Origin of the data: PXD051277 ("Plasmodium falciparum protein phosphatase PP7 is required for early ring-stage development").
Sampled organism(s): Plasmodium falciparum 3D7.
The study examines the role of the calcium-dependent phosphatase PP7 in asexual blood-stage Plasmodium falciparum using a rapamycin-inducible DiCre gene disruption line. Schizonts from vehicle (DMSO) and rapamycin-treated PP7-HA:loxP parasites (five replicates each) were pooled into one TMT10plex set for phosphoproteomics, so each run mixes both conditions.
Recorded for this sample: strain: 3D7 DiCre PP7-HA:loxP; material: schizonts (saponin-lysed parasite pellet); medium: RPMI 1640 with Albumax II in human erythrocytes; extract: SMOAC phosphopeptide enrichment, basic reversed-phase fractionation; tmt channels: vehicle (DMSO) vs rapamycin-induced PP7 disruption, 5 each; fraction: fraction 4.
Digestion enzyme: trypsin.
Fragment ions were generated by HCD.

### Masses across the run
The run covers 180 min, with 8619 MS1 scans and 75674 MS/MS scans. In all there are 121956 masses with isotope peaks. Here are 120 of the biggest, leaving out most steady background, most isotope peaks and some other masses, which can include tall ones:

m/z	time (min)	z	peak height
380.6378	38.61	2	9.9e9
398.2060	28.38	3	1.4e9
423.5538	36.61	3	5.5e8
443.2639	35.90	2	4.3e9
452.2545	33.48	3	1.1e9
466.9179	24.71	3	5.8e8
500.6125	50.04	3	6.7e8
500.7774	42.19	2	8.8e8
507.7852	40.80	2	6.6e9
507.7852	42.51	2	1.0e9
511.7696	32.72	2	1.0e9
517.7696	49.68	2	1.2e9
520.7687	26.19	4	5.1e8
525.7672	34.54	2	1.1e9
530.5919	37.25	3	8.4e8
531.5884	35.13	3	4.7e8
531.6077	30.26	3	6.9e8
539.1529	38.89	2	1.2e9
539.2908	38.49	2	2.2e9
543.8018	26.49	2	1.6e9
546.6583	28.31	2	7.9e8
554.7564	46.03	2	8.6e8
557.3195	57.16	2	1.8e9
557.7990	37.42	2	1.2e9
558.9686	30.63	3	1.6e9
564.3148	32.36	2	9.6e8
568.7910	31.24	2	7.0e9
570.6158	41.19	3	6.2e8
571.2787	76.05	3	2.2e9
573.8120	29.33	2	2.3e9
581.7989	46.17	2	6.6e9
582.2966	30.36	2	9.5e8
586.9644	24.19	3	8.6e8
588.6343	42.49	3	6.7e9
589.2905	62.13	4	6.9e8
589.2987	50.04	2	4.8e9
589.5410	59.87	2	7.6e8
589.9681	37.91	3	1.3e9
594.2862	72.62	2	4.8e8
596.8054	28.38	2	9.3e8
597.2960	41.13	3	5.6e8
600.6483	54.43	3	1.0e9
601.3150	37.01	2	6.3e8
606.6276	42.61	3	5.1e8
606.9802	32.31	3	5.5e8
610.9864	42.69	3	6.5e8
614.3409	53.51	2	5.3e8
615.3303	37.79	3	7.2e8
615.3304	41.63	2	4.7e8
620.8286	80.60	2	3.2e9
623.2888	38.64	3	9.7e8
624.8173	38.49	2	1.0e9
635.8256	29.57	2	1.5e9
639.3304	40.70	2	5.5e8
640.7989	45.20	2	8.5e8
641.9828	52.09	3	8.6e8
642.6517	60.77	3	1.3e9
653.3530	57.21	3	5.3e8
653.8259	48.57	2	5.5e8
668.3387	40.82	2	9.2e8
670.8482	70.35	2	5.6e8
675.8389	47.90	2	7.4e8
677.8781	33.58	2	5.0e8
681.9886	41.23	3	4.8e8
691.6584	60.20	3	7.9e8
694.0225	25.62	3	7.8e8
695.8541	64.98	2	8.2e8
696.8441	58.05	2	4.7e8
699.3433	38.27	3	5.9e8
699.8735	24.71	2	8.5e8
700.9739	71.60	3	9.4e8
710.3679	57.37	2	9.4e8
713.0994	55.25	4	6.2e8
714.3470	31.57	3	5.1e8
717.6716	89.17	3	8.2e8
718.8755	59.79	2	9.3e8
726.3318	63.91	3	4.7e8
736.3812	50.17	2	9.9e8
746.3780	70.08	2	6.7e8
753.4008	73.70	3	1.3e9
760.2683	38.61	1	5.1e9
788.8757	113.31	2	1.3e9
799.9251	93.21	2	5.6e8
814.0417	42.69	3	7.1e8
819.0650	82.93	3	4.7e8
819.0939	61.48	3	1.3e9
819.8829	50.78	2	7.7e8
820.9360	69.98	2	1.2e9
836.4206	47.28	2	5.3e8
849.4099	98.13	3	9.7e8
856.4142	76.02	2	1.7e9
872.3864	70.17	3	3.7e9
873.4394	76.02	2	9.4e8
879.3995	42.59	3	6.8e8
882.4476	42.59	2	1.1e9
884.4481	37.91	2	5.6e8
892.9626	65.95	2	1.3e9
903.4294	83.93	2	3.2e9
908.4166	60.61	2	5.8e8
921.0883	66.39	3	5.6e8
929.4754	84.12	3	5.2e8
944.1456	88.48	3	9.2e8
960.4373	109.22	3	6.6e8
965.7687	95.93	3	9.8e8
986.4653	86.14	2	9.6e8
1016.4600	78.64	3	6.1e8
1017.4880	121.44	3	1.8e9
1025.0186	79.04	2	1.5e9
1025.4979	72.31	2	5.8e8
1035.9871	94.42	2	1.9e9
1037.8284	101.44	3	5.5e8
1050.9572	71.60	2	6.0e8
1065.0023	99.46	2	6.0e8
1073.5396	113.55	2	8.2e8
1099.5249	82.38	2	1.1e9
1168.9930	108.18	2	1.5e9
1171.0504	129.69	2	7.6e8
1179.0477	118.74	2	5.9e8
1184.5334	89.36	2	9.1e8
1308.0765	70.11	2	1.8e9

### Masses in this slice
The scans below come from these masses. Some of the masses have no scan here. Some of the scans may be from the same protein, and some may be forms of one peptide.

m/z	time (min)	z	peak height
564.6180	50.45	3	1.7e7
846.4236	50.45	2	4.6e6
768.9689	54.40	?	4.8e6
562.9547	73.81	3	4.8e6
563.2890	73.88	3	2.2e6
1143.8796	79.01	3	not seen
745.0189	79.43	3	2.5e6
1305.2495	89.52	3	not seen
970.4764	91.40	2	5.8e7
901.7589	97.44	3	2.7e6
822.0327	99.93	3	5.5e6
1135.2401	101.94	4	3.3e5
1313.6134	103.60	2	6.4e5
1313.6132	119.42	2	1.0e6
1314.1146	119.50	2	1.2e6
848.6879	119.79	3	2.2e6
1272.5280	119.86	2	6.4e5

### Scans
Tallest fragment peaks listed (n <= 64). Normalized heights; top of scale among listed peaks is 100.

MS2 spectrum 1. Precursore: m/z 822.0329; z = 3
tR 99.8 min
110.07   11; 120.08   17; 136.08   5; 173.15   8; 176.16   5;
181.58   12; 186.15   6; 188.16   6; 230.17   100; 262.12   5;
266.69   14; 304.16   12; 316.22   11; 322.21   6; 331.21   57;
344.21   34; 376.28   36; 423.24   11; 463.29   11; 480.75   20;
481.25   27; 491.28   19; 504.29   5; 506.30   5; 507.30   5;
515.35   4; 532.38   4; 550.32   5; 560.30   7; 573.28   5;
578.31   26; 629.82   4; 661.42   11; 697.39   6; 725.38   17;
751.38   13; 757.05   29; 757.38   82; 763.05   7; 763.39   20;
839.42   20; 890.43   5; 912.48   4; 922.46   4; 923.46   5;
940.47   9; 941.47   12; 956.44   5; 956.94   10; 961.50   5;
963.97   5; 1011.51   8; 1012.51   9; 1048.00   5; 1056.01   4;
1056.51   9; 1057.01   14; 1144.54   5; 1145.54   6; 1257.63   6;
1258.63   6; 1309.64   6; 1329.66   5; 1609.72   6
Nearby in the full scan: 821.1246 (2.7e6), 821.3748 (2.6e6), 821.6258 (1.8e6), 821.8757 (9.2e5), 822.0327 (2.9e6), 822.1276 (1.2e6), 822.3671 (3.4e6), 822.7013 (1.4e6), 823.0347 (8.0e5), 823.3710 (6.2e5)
Best match: [TMT6plex]-NFSFNTALS[Phospho]DDS[Phospho]DERK[TMT6plex] 99%
Peak assignments:
immonium F 120.08
tag ion 230.17
int FN 262.12
y2 2+ 266.69
a1 316.22
y3-H2O 2+ 322.21
y3 2+ 331.21
b1 344.21
y1 376.28
y5-H3PO4 2+ 423.24
a2 463.29
y6-H3PO4 2+ 480.75
b2 491.28
y2-NH3 515.35
y2 532.38
a3 550.32
b3-H2O 560.30
b3 578.31
y3 661.42
a4 697.39
b4 725.38
b5 839.42
a6 912.48
b6-H2O 922.46
b6-H2O 13C 923.46
b6 940.47
b7 1011.51
b7 13C 1012.51

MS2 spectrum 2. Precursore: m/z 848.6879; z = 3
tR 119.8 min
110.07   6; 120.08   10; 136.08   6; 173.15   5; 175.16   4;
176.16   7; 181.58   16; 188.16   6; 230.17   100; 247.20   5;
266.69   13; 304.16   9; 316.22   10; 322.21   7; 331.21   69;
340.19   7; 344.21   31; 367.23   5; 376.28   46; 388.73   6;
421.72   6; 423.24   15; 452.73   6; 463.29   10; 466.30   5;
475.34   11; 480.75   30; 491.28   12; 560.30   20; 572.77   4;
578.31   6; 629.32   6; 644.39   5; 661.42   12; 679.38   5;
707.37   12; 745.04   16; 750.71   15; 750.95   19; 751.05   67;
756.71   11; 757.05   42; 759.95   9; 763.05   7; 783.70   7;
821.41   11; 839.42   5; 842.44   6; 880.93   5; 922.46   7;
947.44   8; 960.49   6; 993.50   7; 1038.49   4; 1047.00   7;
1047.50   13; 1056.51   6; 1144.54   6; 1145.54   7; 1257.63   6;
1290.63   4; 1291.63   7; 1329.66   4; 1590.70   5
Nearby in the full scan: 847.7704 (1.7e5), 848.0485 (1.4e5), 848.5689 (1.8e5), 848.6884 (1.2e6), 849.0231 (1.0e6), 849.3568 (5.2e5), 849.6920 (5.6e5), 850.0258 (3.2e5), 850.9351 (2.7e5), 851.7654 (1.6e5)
Compared with scan 1, the neutral mass is about 79.96 Da heavier. The peaks in common include scan 1's b1, b2, b3, b5, y1, y2 2+, y3 and y3 2+.
Best match: [TMT6plex]-NFSFNT[Phospho]ALS[Phospho]DDS[Phospho]DERK[TMT6plex] 90% / [TMT6plex]-NFS[Phospho]FNTALS[Phospho]DDS[Phospho]DERK[TMT6plex] 5%
The peaks do not settle the modification site.
Peak assignments for the leading candidate:
immonium F 120.08
tag ion 230.17
y2 2+ 266.69
a1 316.22
y3-H2O 2+ 322.21
y3 2+ 331.21
b1 344.21
y1 376.28
y4 2+ 388.73
y5-H3PO4 2+ 423.24
a2 463.29
y6-H3PO4 2+ 480.75
b2 491.28
b3-H2O 560.30
b3 578.31
y3-NH3 644.39
y3 661.42
b4-H2O 707.37
b5-H2O 821.41
b5 839.42
b6-H3PO4 922.46
y6-H3PO4 960.49
b7-H3PO4 993.50

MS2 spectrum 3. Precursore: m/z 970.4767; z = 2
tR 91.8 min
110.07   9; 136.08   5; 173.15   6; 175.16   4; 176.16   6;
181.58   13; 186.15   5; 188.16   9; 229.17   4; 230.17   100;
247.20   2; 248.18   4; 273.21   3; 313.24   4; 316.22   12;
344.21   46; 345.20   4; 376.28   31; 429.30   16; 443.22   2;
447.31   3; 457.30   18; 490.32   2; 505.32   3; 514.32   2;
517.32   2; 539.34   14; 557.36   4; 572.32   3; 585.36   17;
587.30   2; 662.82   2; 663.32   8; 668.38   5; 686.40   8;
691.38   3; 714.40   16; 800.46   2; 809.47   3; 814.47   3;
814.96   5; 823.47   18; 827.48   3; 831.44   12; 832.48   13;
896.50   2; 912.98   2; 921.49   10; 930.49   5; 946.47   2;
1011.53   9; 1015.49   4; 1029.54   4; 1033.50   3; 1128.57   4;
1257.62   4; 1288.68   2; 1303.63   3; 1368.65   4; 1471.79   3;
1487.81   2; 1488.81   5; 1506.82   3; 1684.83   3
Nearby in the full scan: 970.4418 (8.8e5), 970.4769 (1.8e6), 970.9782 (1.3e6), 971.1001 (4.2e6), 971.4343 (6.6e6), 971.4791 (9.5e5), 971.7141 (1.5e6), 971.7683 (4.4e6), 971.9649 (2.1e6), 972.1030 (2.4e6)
Best match: [TMT6plex]-NIQEIS[Phospho]DYEYK[TMT6plex] 99%
Peak assignments:
immonium Y 136.08
tag ion 230.17
a1 316.22
b1 344.21
y1 376.28
a2 429.30
b2 457.30
y2 539.34
a3 557.36
b3 585.36
y3 668.38
a4 686.40
b4 714.40
b5-H2O 809.47
b5 827.48
y4 831.44
b6-H3PO4 896.50
parent-H3PO4 2+ 921.49
y5 946.47
b7-H3PO4 1011.53
y6-H3PO4 1015.49
y7-H3PO4 1128.57
y8-H3PO4 1257.62
b9-H3PO4 1303.63

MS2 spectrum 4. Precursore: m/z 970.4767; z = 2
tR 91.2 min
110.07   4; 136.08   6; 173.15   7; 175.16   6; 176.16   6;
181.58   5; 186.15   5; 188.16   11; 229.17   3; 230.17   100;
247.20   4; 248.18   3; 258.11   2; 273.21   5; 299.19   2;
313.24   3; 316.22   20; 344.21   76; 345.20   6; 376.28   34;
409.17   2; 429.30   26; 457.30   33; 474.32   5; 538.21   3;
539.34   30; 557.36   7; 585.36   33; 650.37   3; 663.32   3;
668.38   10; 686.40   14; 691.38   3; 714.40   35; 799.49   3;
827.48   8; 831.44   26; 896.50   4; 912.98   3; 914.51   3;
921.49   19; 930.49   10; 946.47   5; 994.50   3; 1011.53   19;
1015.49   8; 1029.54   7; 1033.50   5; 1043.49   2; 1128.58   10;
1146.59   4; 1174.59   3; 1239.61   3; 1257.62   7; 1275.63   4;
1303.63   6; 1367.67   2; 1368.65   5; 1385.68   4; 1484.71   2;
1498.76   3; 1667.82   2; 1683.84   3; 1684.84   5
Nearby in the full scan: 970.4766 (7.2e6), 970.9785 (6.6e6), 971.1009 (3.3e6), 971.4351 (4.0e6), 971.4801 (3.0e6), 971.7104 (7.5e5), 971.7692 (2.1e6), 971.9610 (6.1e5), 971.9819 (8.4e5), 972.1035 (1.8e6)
The same precursor as scan 3. The peaks in common include scan 3's b3, b4, b5, y1, y2, y3, y4 and y5.
Best match: [TMT6plex]-NIQEIS[Phospho]DYEYK[TMT6plex] 99%
Peak assignments:
immonium Y 136.08
tag ion 230.17
int QE 258.11
a1 316.22
b1 344.21
y1 376.28
a2 429.30
b2 457.30
y2 539.34
a3 557.36
b3 585.36
y3-H2O 650.37
y3 668.38
a4 686.40
b4 714.40
a5 799.49
b5 827.48
y4 831.44
b6-H3PO4 896.50
parent-H3PO4 2+ 921.49
y5 946.47
b7-H3PO4 1011.53
y6-H3PO4 1015.49
y7-H3PO4 1128.58
b8-H3PO4 1174.59
y8-H3PO4 1257.62
b9-H3PO4 1303.63
y9-H3PO4 1385.68
y10-H3PO4 1498.76

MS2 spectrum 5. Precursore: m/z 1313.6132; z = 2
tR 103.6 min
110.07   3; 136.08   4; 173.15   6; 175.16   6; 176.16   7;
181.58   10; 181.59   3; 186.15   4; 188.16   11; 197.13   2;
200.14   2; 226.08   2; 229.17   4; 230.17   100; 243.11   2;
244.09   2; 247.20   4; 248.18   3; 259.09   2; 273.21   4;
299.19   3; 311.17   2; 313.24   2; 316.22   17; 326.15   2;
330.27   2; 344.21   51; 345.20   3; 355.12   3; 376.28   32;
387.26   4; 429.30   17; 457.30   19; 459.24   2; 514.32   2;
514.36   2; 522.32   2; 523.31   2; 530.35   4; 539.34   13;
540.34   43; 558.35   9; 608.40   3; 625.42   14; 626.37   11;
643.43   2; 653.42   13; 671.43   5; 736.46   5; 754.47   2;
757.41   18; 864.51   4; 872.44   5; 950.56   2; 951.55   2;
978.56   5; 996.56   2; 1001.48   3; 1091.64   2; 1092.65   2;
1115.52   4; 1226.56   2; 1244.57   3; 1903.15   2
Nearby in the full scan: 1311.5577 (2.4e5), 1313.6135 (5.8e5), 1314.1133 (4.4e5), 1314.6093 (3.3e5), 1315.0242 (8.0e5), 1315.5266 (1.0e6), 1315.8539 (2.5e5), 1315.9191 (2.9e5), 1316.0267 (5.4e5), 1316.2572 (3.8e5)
Best match: [TMT6plex]-NLT[Phospho]LM[Oxidation]QNIEENEDMSYK[TMT6plex] 99%
Peak assignments:
immonium Y 136.08
int EN-H2O 226.08
tag ion 230.17
int QN 243.11
int EN 244.09
int EE 259.09
a1 316.22
b1 344.21
y1 376.28
a2 429.30
b2 457.30
y2 539.34
b3-H3PO4 540.34
y3 626.37
b4-H3PO4 653.42
y4 757.41
y5 872.44
y6 1001.48
y7 1115.52
y8-H2O 1226.56
y8 1244.57

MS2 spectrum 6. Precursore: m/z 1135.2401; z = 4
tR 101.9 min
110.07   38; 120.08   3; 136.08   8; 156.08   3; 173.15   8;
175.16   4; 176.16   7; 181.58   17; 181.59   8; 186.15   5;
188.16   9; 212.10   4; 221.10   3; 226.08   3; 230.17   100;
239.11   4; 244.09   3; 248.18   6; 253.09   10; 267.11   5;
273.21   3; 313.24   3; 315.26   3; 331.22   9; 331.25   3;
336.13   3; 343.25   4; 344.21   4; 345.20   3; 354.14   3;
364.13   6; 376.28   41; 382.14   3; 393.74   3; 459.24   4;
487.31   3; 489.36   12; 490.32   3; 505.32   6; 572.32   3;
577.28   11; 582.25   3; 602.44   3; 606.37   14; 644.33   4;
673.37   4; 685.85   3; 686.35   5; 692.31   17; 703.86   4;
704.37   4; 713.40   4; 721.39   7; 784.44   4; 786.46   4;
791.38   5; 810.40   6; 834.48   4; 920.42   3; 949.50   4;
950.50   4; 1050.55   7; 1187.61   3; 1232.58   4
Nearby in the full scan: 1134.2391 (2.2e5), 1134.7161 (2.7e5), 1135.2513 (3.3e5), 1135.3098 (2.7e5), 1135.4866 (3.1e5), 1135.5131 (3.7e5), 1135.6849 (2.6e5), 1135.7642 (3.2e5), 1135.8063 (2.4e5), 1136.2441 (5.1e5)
Best match: [TMT6plex]-TMDDVEEK[TMT6plex]ET[Phospho]FS[Phospho]S[Phospho]TNLDDTLHDEHTDIDTEK[TMT6plex] 15% / [TMT6plex]-TMDDVEEK[TMT6plex]ETFS[Phospho]S[Phospho]TNLDDT[Phospho]LHDEHTDIDTEK[TMT6plex] 10% / [TMT6plex]-TMDDVEEK[TMT6plex]ET[Phospho]FS[Phospho]STNLDDT[Phospho]LHDEHTDIDTEK[TMT6plex] 10% / [TMT6plex]-TMDDVEEK[TMT6plex]ET[Phospho]FSS[Phospho]TNLDDT[Phospho]LHDEHTDIDTEK[TMT6plex] 10% / another sequence or form 55%
The peaks do not settle the modification site.
Peak assignments for the leading candidate:
immonium H 110.07
immonium F 120.08
tag ion 230.17
b1 331.22
int HTD-H2O 336.13
int HTD 354.14
int HDE-H2O 364.13
y1 376.28
int HDE 382.14
y2-H2O 487.31
y2 505.32
b3 577.28
y3 606.37
b4 692.31
b8 2+ 703.86
y4-NH3 704.37
y4 721.39
b5 791.38
y5 834.48
b6 920.42
y6 949.50
y6 13C 950.50
y7 1050.55
y8 1187.61

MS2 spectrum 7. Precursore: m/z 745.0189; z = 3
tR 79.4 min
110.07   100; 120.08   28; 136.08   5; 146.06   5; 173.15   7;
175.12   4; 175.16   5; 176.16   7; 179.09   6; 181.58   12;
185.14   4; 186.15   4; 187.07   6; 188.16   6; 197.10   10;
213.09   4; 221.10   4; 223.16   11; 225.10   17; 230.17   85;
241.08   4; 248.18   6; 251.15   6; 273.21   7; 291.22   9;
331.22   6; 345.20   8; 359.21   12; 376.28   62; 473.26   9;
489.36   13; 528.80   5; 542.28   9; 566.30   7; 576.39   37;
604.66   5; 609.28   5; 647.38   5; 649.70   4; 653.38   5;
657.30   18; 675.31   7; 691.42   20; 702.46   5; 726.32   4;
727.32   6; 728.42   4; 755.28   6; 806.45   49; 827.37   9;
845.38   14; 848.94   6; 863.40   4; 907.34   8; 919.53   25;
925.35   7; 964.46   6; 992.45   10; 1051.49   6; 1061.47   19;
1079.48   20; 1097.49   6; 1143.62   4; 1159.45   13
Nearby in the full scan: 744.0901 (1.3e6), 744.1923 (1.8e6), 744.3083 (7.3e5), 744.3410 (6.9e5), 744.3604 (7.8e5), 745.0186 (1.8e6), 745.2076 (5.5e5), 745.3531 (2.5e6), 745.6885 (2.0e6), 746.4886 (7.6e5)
Best match: [TMT6plex]-ENS[Phospho]DSTFSHIDDSIK[TMT6plex] 60% / [TMT6plex]-ENSDS[Phospho]TFSHIDDSIK[TMT6plex] 30% / [TMT6plex]-ENSDST[Phospho]FSHIDDSIK[TMT6plex] 10%
The peaks do not settle the modification site.
Peak assignments for the leading candidate:
immonium H 110.07
immonium F 120.08
int SH-CO 197.10
int HI-CO 223.16
int SH 225.10
tag ion 230.17
int HI 251.15
a1 331.22
b1 359.21
y1 376.28
b2 473.26
y2 489.36
y7 2+ 528.80
b3-H3PO4 542.28
y3 576.39
b4-H3PO4 657.30
y4 691.42
b4 755.28
y5 806.45
b6-H3PO4 845.38
y6 919.53
b6-H2O 925.35
b7-H3PO4 992.45
b8-H3PO4 1079.48
y8 1143.62
b8-H2O 1159.45

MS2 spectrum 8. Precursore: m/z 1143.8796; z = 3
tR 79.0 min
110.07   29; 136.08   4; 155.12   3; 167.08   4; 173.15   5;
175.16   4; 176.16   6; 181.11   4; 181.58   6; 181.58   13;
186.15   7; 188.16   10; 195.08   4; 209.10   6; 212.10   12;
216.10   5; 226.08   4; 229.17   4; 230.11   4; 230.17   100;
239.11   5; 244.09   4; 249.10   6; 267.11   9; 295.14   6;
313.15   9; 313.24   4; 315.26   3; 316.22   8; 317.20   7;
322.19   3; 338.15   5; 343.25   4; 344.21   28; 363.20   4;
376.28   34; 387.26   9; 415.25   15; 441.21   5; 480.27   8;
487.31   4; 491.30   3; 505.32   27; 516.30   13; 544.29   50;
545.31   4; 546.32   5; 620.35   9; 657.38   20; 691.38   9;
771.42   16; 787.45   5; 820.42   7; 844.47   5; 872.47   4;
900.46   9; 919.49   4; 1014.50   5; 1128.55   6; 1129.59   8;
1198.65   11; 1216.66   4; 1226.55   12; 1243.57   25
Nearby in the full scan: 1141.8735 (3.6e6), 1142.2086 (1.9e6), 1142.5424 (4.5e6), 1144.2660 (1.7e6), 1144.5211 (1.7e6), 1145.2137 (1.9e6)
Best match: [TMT6plex]-NAEINENNDPNTQLAHEPS[Phospho]IVEADEK[TMT6plex] 50% / [TMT6plex]-NAEINENNDPNT[Phospho]QLAHEPSIVEADEK[TMT6plex] 45%
The peaks do not settle the modification site.
Peak assignments for the leading candidate:
immonium H 110.07
int AH-CO 181.11
int AH 209.10
int PN 212.10
int NT 216.10
int NE-H2O 226.08
int TQ 230.11
tag ion 230.17
int HE-CO 239.11
int NE 244.09
int HE-H2O 249.10
int HE 267.11
int PNT-H2O 295.14
int PNT 313.15
a1 316.22
int LAH 322.19
int AHE 338.15
b1 344.21
y1 376.28
a2 387.26
b2 415.25
int PNTQ 441.21
y2-H2O 487.31
y2 505.32
a3 516.30
b3 544.29
y3 620.35
b4 657.38
y4 691.38
b5 771.42
y5 820.42
a6 872.47
b6 900.46
y6 919.49
b7 1014.50
b8 1128.55
y9-H3PO4 1198.65
b9-NH3 1226.55
b9 1243.57

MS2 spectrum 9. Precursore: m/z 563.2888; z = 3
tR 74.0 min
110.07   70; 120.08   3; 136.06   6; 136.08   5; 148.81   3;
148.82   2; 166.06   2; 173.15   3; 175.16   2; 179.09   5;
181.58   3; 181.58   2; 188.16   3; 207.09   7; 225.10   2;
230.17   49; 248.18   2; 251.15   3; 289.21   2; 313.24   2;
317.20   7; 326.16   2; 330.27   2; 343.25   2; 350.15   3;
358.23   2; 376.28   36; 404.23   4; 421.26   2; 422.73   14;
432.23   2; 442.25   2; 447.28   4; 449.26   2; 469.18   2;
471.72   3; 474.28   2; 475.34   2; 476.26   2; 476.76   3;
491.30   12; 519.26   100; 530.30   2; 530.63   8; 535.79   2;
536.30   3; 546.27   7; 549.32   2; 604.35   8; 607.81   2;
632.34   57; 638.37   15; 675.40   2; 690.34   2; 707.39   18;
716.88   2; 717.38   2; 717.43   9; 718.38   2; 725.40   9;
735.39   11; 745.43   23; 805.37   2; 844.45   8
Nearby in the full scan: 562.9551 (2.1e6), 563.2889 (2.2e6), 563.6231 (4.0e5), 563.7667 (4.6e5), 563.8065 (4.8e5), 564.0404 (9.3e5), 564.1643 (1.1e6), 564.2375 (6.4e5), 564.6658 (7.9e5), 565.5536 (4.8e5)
Best match: [TMT6plex]-SSDLIHS[Phospho]FDK[TMT6plex] isolated at M+1 99%
Peak assignments:
immonium H 110.07
immonium F 120.08
tag ion 230.17
int IH 251.15
a1 289.21
b1 317.20
y1 376.28
b2 404.23
y5-H3PO4 2+ 422.73
y5 2+ 471.72
y2-NH3 474.28
b7-H3PO4 2+ 476.26
b7-H3PO4 2+ 13C 476.76
y2 491.30
b3 519.26
parent-H3PO4 3+ 530.30
parent-H3PO4 3+ 13C 530.63
a4 604.35
b4 632.34
y3 638.37
y4-H3PO4 707.39
a5 717.43
b5 745.43
y4 805.37
y5-H3PO4 844.45

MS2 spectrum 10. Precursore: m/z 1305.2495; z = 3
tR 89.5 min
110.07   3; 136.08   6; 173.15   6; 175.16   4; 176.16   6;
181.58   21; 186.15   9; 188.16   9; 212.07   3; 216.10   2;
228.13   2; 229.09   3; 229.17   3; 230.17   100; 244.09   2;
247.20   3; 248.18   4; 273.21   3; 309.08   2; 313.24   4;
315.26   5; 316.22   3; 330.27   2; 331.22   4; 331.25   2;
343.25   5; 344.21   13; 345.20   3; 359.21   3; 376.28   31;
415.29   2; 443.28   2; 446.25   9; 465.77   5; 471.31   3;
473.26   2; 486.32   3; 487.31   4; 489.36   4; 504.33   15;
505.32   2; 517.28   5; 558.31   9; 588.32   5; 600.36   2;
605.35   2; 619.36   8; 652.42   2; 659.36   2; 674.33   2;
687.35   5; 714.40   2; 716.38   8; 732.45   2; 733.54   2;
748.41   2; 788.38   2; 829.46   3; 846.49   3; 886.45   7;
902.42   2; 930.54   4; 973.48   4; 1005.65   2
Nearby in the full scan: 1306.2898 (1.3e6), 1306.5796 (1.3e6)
Best match: unidentified

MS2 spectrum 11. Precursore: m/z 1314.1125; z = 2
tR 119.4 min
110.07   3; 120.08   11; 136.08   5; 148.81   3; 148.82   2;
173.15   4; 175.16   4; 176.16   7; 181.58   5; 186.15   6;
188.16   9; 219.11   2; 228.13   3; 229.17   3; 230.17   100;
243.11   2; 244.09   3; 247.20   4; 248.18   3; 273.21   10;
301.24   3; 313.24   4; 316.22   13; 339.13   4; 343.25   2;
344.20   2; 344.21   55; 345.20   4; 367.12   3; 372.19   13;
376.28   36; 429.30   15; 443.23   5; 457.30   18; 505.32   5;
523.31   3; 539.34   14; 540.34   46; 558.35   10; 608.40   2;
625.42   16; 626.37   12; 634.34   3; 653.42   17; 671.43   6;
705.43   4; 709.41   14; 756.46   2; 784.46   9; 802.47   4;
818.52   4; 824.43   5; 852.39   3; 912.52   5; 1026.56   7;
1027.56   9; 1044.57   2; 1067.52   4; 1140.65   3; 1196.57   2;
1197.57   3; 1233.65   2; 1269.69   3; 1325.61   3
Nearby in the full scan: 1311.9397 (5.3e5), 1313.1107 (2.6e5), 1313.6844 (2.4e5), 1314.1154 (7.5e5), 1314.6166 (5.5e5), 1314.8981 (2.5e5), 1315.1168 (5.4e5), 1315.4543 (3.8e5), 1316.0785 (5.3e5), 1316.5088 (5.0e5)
Best match: [TMT6plex]-NLTLMQNIEENEDM[Oxidation]S[Phospho]YK[TMT6plex] isolated at M+1 55% / [TMT6plex]-NLT[Phospho]LMQNIEENEDM[Oxidation]SYK[TMT6plex] isolated at M+1 30% / another sequence or form 15%
The peaks do not settle the modification site.
Peak assignments for the leading candidate:
immonium Y 136.08
int NI 228.13
tag ion 230.17
int QN 243.11
int EN 244.09
a1 316.22
b1 344.21
y1 376.28
a2 429.30
b2 457.30
y2 539.34
b3-H2O 540.34
b3 558.35
b4-H2O 653.42
b4 671.43
b5-H2O 784.46
b5 802.47
b6-H2O 912.52
b7-H2O 1026.56
b7-H2O 13C 1027.56
b7 1044.57

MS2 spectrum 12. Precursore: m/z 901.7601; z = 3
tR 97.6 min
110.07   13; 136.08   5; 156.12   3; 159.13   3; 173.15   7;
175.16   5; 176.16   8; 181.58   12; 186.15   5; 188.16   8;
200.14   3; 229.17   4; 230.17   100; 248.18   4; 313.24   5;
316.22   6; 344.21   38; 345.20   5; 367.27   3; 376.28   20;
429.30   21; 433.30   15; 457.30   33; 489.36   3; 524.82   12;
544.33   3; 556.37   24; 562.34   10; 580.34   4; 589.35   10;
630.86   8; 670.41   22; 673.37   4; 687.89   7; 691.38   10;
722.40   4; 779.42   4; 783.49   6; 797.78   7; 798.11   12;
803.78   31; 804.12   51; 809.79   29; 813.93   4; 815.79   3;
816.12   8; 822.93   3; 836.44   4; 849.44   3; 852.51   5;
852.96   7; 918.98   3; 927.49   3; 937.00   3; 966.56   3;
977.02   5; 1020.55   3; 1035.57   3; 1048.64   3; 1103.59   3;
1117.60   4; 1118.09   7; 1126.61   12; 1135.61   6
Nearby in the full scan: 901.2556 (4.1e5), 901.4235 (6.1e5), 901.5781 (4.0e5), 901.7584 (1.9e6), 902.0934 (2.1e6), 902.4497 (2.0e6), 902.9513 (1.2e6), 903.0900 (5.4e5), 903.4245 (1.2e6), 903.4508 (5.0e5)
Best match: [TMT6plex]-NIVNLS[Phospho]NS[Phospho]NT[Phospho]EK[TMT6plex]EEGK[TMT6plex] 98%
Peak assignments:
tag ion 230.17
a1 316.22
b1 344.21
y1 376.28
a2 429.30
y2 433.30
b2 457.30
y5 2+ 524.82
y3-H2O 544.33
b3 556.37
y3 562.34
y6-H2O 2+ 580.34
y6 2+ 589.35
y7-H3PO4 2+ 630.86
b4 670.41
y4-H2O 673.37
y8-H3PO4 2+ 687.89
y4 691.38
b5 783.49
b6-H3PO4 852.51
b7-H3PO4 966.56
y5 1048.64

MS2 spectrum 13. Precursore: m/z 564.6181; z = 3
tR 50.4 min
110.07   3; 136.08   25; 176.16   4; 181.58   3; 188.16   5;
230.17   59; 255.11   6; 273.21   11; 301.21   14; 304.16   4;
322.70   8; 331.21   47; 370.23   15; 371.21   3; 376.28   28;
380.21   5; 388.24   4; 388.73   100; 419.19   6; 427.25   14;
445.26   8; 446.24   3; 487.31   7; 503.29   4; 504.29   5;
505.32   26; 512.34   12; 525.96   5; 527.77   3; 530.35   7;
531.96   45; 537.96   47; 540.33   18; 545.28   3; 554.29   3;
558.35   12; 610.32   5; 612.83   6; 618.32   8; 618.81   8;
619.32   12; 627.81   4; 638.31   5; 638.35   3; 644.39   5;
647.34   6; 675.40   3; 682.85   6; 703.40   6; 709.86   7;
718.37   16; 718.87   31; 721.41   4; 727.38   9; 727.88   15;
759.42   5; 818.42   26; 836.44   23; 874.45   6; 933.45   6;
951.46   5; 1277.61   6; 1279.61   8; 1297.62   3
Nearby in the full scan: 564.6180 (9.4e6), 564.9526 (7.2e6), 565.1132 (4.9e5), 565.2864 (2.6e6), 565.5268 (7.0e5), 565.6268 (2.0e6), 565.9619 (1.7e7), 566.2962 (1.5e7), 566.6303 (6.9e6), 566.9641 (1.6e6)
Best match: [TMT6plex]-AS[Phospho]GLYDDREK[TMT6plex] 99%
Peak assignments:
immonium Y 136.08
tag ion 230.17
a1 273.21
b1 301.21
y3-NH3 2+ 322.70
y3 2+ 331.21
b2-H3PO4 370.23
y1 376.28
y4-NH3 2+ 380.21
y4 2+ 388.73
b3-H3PO4 427.25
y5 2+ 446.24
y2-H2O 487.31
y2 505.32
y6 2+ 527.77
parent-H3PO4 3+ 531.96
b4-H3PO4 540.33
b8-H3PO4 2+ 545.28
a4 610.32
y8 2+ 612.83
b4 638.31
y3-NH3 644.39
y9-H3PO4 2+ 647.34
b5-H3PO4 703.40
y4-NH3 759.42
b6-H3PO4 818.42
y5-NH3 874.45
b7-H3PO4 933.45

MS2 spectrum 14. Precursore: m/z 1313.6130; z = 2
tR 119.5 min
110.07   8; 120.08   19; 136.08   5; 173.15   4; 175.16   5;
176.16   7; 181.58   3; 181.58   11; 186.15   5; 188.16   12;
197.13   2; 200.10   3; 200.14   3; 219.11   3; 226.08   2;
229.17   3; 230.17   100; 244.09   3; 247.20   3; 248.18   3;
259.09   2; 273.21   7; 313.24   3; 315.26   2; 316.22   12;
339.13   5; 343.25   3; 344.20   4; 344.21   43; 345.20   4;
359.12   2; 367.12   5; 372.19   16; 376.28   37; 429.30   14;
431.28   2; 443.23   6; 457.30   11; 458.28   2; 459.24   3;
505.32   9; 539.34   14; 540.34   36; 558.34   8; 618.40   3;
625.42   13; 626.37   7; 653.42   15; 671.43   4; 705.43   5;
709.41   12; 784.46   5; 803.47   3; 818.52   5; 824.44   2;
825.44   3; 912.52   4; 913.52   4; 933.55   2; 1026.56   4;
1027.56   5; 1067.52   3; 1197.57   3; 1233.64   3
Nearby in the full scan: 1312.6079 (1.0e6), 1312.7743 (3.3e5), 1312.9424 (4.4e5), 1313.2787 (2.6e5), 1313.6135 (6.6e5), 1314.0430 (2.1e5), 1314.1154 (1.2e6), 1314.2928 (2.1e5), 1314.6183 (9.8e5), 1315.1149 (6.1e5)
Same precursor as scan 5, but 16 min later. A modification may sit on another residue here, which would move the fragments between the two sites. Shared peaks include scan 5's b1, b2, y1, y2 and y3.
Best match: [TMT6plex]-NLT[Phospho]LMQNIEENEDM[Oxidation]SYK[TMT6plex] 98%
Peak assignments:
immonium Y 136.08
tag ion 230.17
a1 316.22
b1 344.21
int NED 359.12
y1 376.28
a2 429.30
b2 457.30
y2 539.34
b3-H3PO4 540.34
y3 626.37
b4-H3PO4 653.42
y4-CH4SO 709.41
b5-H3PO4 784.46
y5-CH4SO 824.44
y5-CH4SO 13C 825.44
b6-H3PO4 912.52
b6-H3PO4 13C 913.52
b7-H3PO4 1026.56
y7-CH4SO 1067.52

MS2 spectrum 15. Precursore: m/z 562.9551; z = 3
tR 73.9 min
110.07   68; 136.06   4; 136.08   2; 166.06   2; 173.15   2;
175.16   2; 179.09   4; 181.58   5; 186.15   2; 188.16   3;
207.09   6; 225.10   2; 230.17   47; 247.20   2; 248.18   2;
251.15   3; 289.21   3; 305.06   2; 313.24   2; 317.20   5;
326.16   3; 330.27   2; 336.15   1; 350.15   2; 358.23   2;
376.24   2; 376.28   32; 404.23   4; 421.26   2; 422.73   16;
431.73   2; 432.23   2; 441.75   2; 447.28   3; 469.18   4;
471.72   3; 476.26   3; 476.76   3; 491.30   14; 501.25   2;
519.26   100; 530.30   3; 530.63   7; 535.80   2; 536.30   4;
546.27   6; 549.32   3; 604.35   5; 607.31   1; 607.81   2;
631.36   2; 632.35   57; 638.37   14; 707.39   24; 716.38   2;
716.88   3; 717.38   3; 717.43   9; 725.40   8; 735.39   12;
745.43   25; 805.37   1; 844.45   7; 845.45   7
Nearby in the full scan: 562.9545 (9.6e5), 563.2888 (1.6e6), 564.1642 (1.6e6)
Best match: [TMT6plex]-SSDLIHS[Phospho]FDK[TMT6plex] 99%
Peak assignments:
immonium H 110.07
tag ion 230.17
int IH 251.15
a1 289.21
int HS[Phospho] 305.06
b1 317.20
a2 376.24
y1 376.28
b2 404.23
y5-H3PO4 2+ 422.73
b6 2+ 441.75
y5 2+ 471.72
b7-H3PO4 2+ 476.26
b7-H3PO4 2+ 13C 476.76
y2 491.30
b3-H2O 501.25
b3 519.26
parent-H3PO4 3+ 530.30
a4 604.35
b9-H3PO4 2+ 607.31
b9-H3PO4 2+ 13C 607.81
b4 632.35
y3 638.37
y4-H3PO4 707.39
a5 717.43
b5 745.43
y4 805.37
y5-H3PO4 844.45
y5-H3PO4 13C 845.45

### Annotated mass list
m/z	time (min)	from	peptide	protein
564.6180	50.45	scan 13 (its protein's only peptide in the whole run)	[TMT6plex]-AS[Phospho]GLYDDREK[TMT6plex]	Chaperone binding protein, putative (A0A5K1K963) (rests on one peptide)
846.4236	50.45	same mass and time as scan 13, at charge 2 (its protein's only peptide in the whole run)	[TMT6plex]-AS[Phospho]GLYDDREK[TMT6plex]	Chaperone binding protein, putative (A0A5K1K963) (rests on one peptide)
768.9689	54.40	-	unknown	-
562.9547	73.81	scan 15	[TMT6plex]-SSDLIHS[Phospho]FDK[TMT6plex]	PF3D7_1243900
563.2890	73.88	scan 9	[TMT6plex]-SSDLIHS[Phospho]FDK[TMT6plex] isolated at M+1	PF3D7_1243900
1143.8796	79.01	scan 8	[TMT6plex]-NAEINENNDPNTQLAHEPS[Phospho]IVEADEK[TMT6plex] (site uncertain)	PF3D7_1243900
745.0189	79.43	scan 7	[TMT6plex]-ENS[Phospho]DSTFSHIDDSIK[TMT6plex] (site uncertain)	PF3D7_1243900
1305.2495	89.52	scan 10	unknown	-
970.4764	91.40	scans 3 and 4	[TMT6plex]-NIQEIS[Phospho]DYEYK[TMT6plex]	PF3D7_1243900
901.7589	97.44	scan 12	[TMT6plex]-NIVNLS[Phospho]NS[Phospho]NT[Phospho]EK[TMT6plex]EEGK[TMT6plex]	PF3D7_1243900
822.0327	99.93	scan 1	[TMT6plex]-NFSFNTALS[Phospho]DDS[Phospho]DERK[TMT6plex]	PF3D7_1243900
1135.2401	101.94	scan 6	[TMT6plex]-TMDDVEEK[TMT6plex]ET[Phospho]FS[Phospho]S[Phospho]TNLDDTLHDEHTDIDTEK[TMT6plex] (only a guess)	PF3D7_1243900, if the peptide is right
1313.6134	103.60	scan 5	[TMT6plex]-NLT[Phospho]LM[Oxidation]QNIEENEDMSYK[TMT6plex]	PF3D7_1243900
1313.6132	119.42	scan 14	[TMT6plex]-NLT[Phospho]LMQNIEENEDM[Oxidation]SYK[TMT6plex]	PF3D7_1243900
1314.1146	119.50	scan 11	[TMT6plex]-NLTLMQNIEENEDM[Oxidation]S[Phospho]YK[TMT6plex] isolated at M+1 (site uncertain)	PF3D7_1243900
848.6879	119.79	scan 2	[TMT6plex]-NFSFNT[Phospho]ALS[Phospho]DDS[Phospho]DERK[TMT6plex] (site uncertain)	PF3D7_1243900
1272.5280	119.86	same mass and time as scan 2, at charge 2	[TMT6plex]-NFSFNT[Phospho]ALS[Phospho]DDS[Phospho]DERK[TMT6plex] (site uncertain)	PF3D7_1243900

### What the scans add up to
- Scans 1, 2, 3, 4, 5, 7, 8, 9, 11, 12, 14 and 15: 7 peptides of C2 domain-containing protein (PF3D7_1243900, Q8I4Z1). These scans cover residues 8-49, 316-331, 348-364, 1244-1253, 1698-1708 and 1754-1768 of its 1846 residues. Scan 6 may belong here too.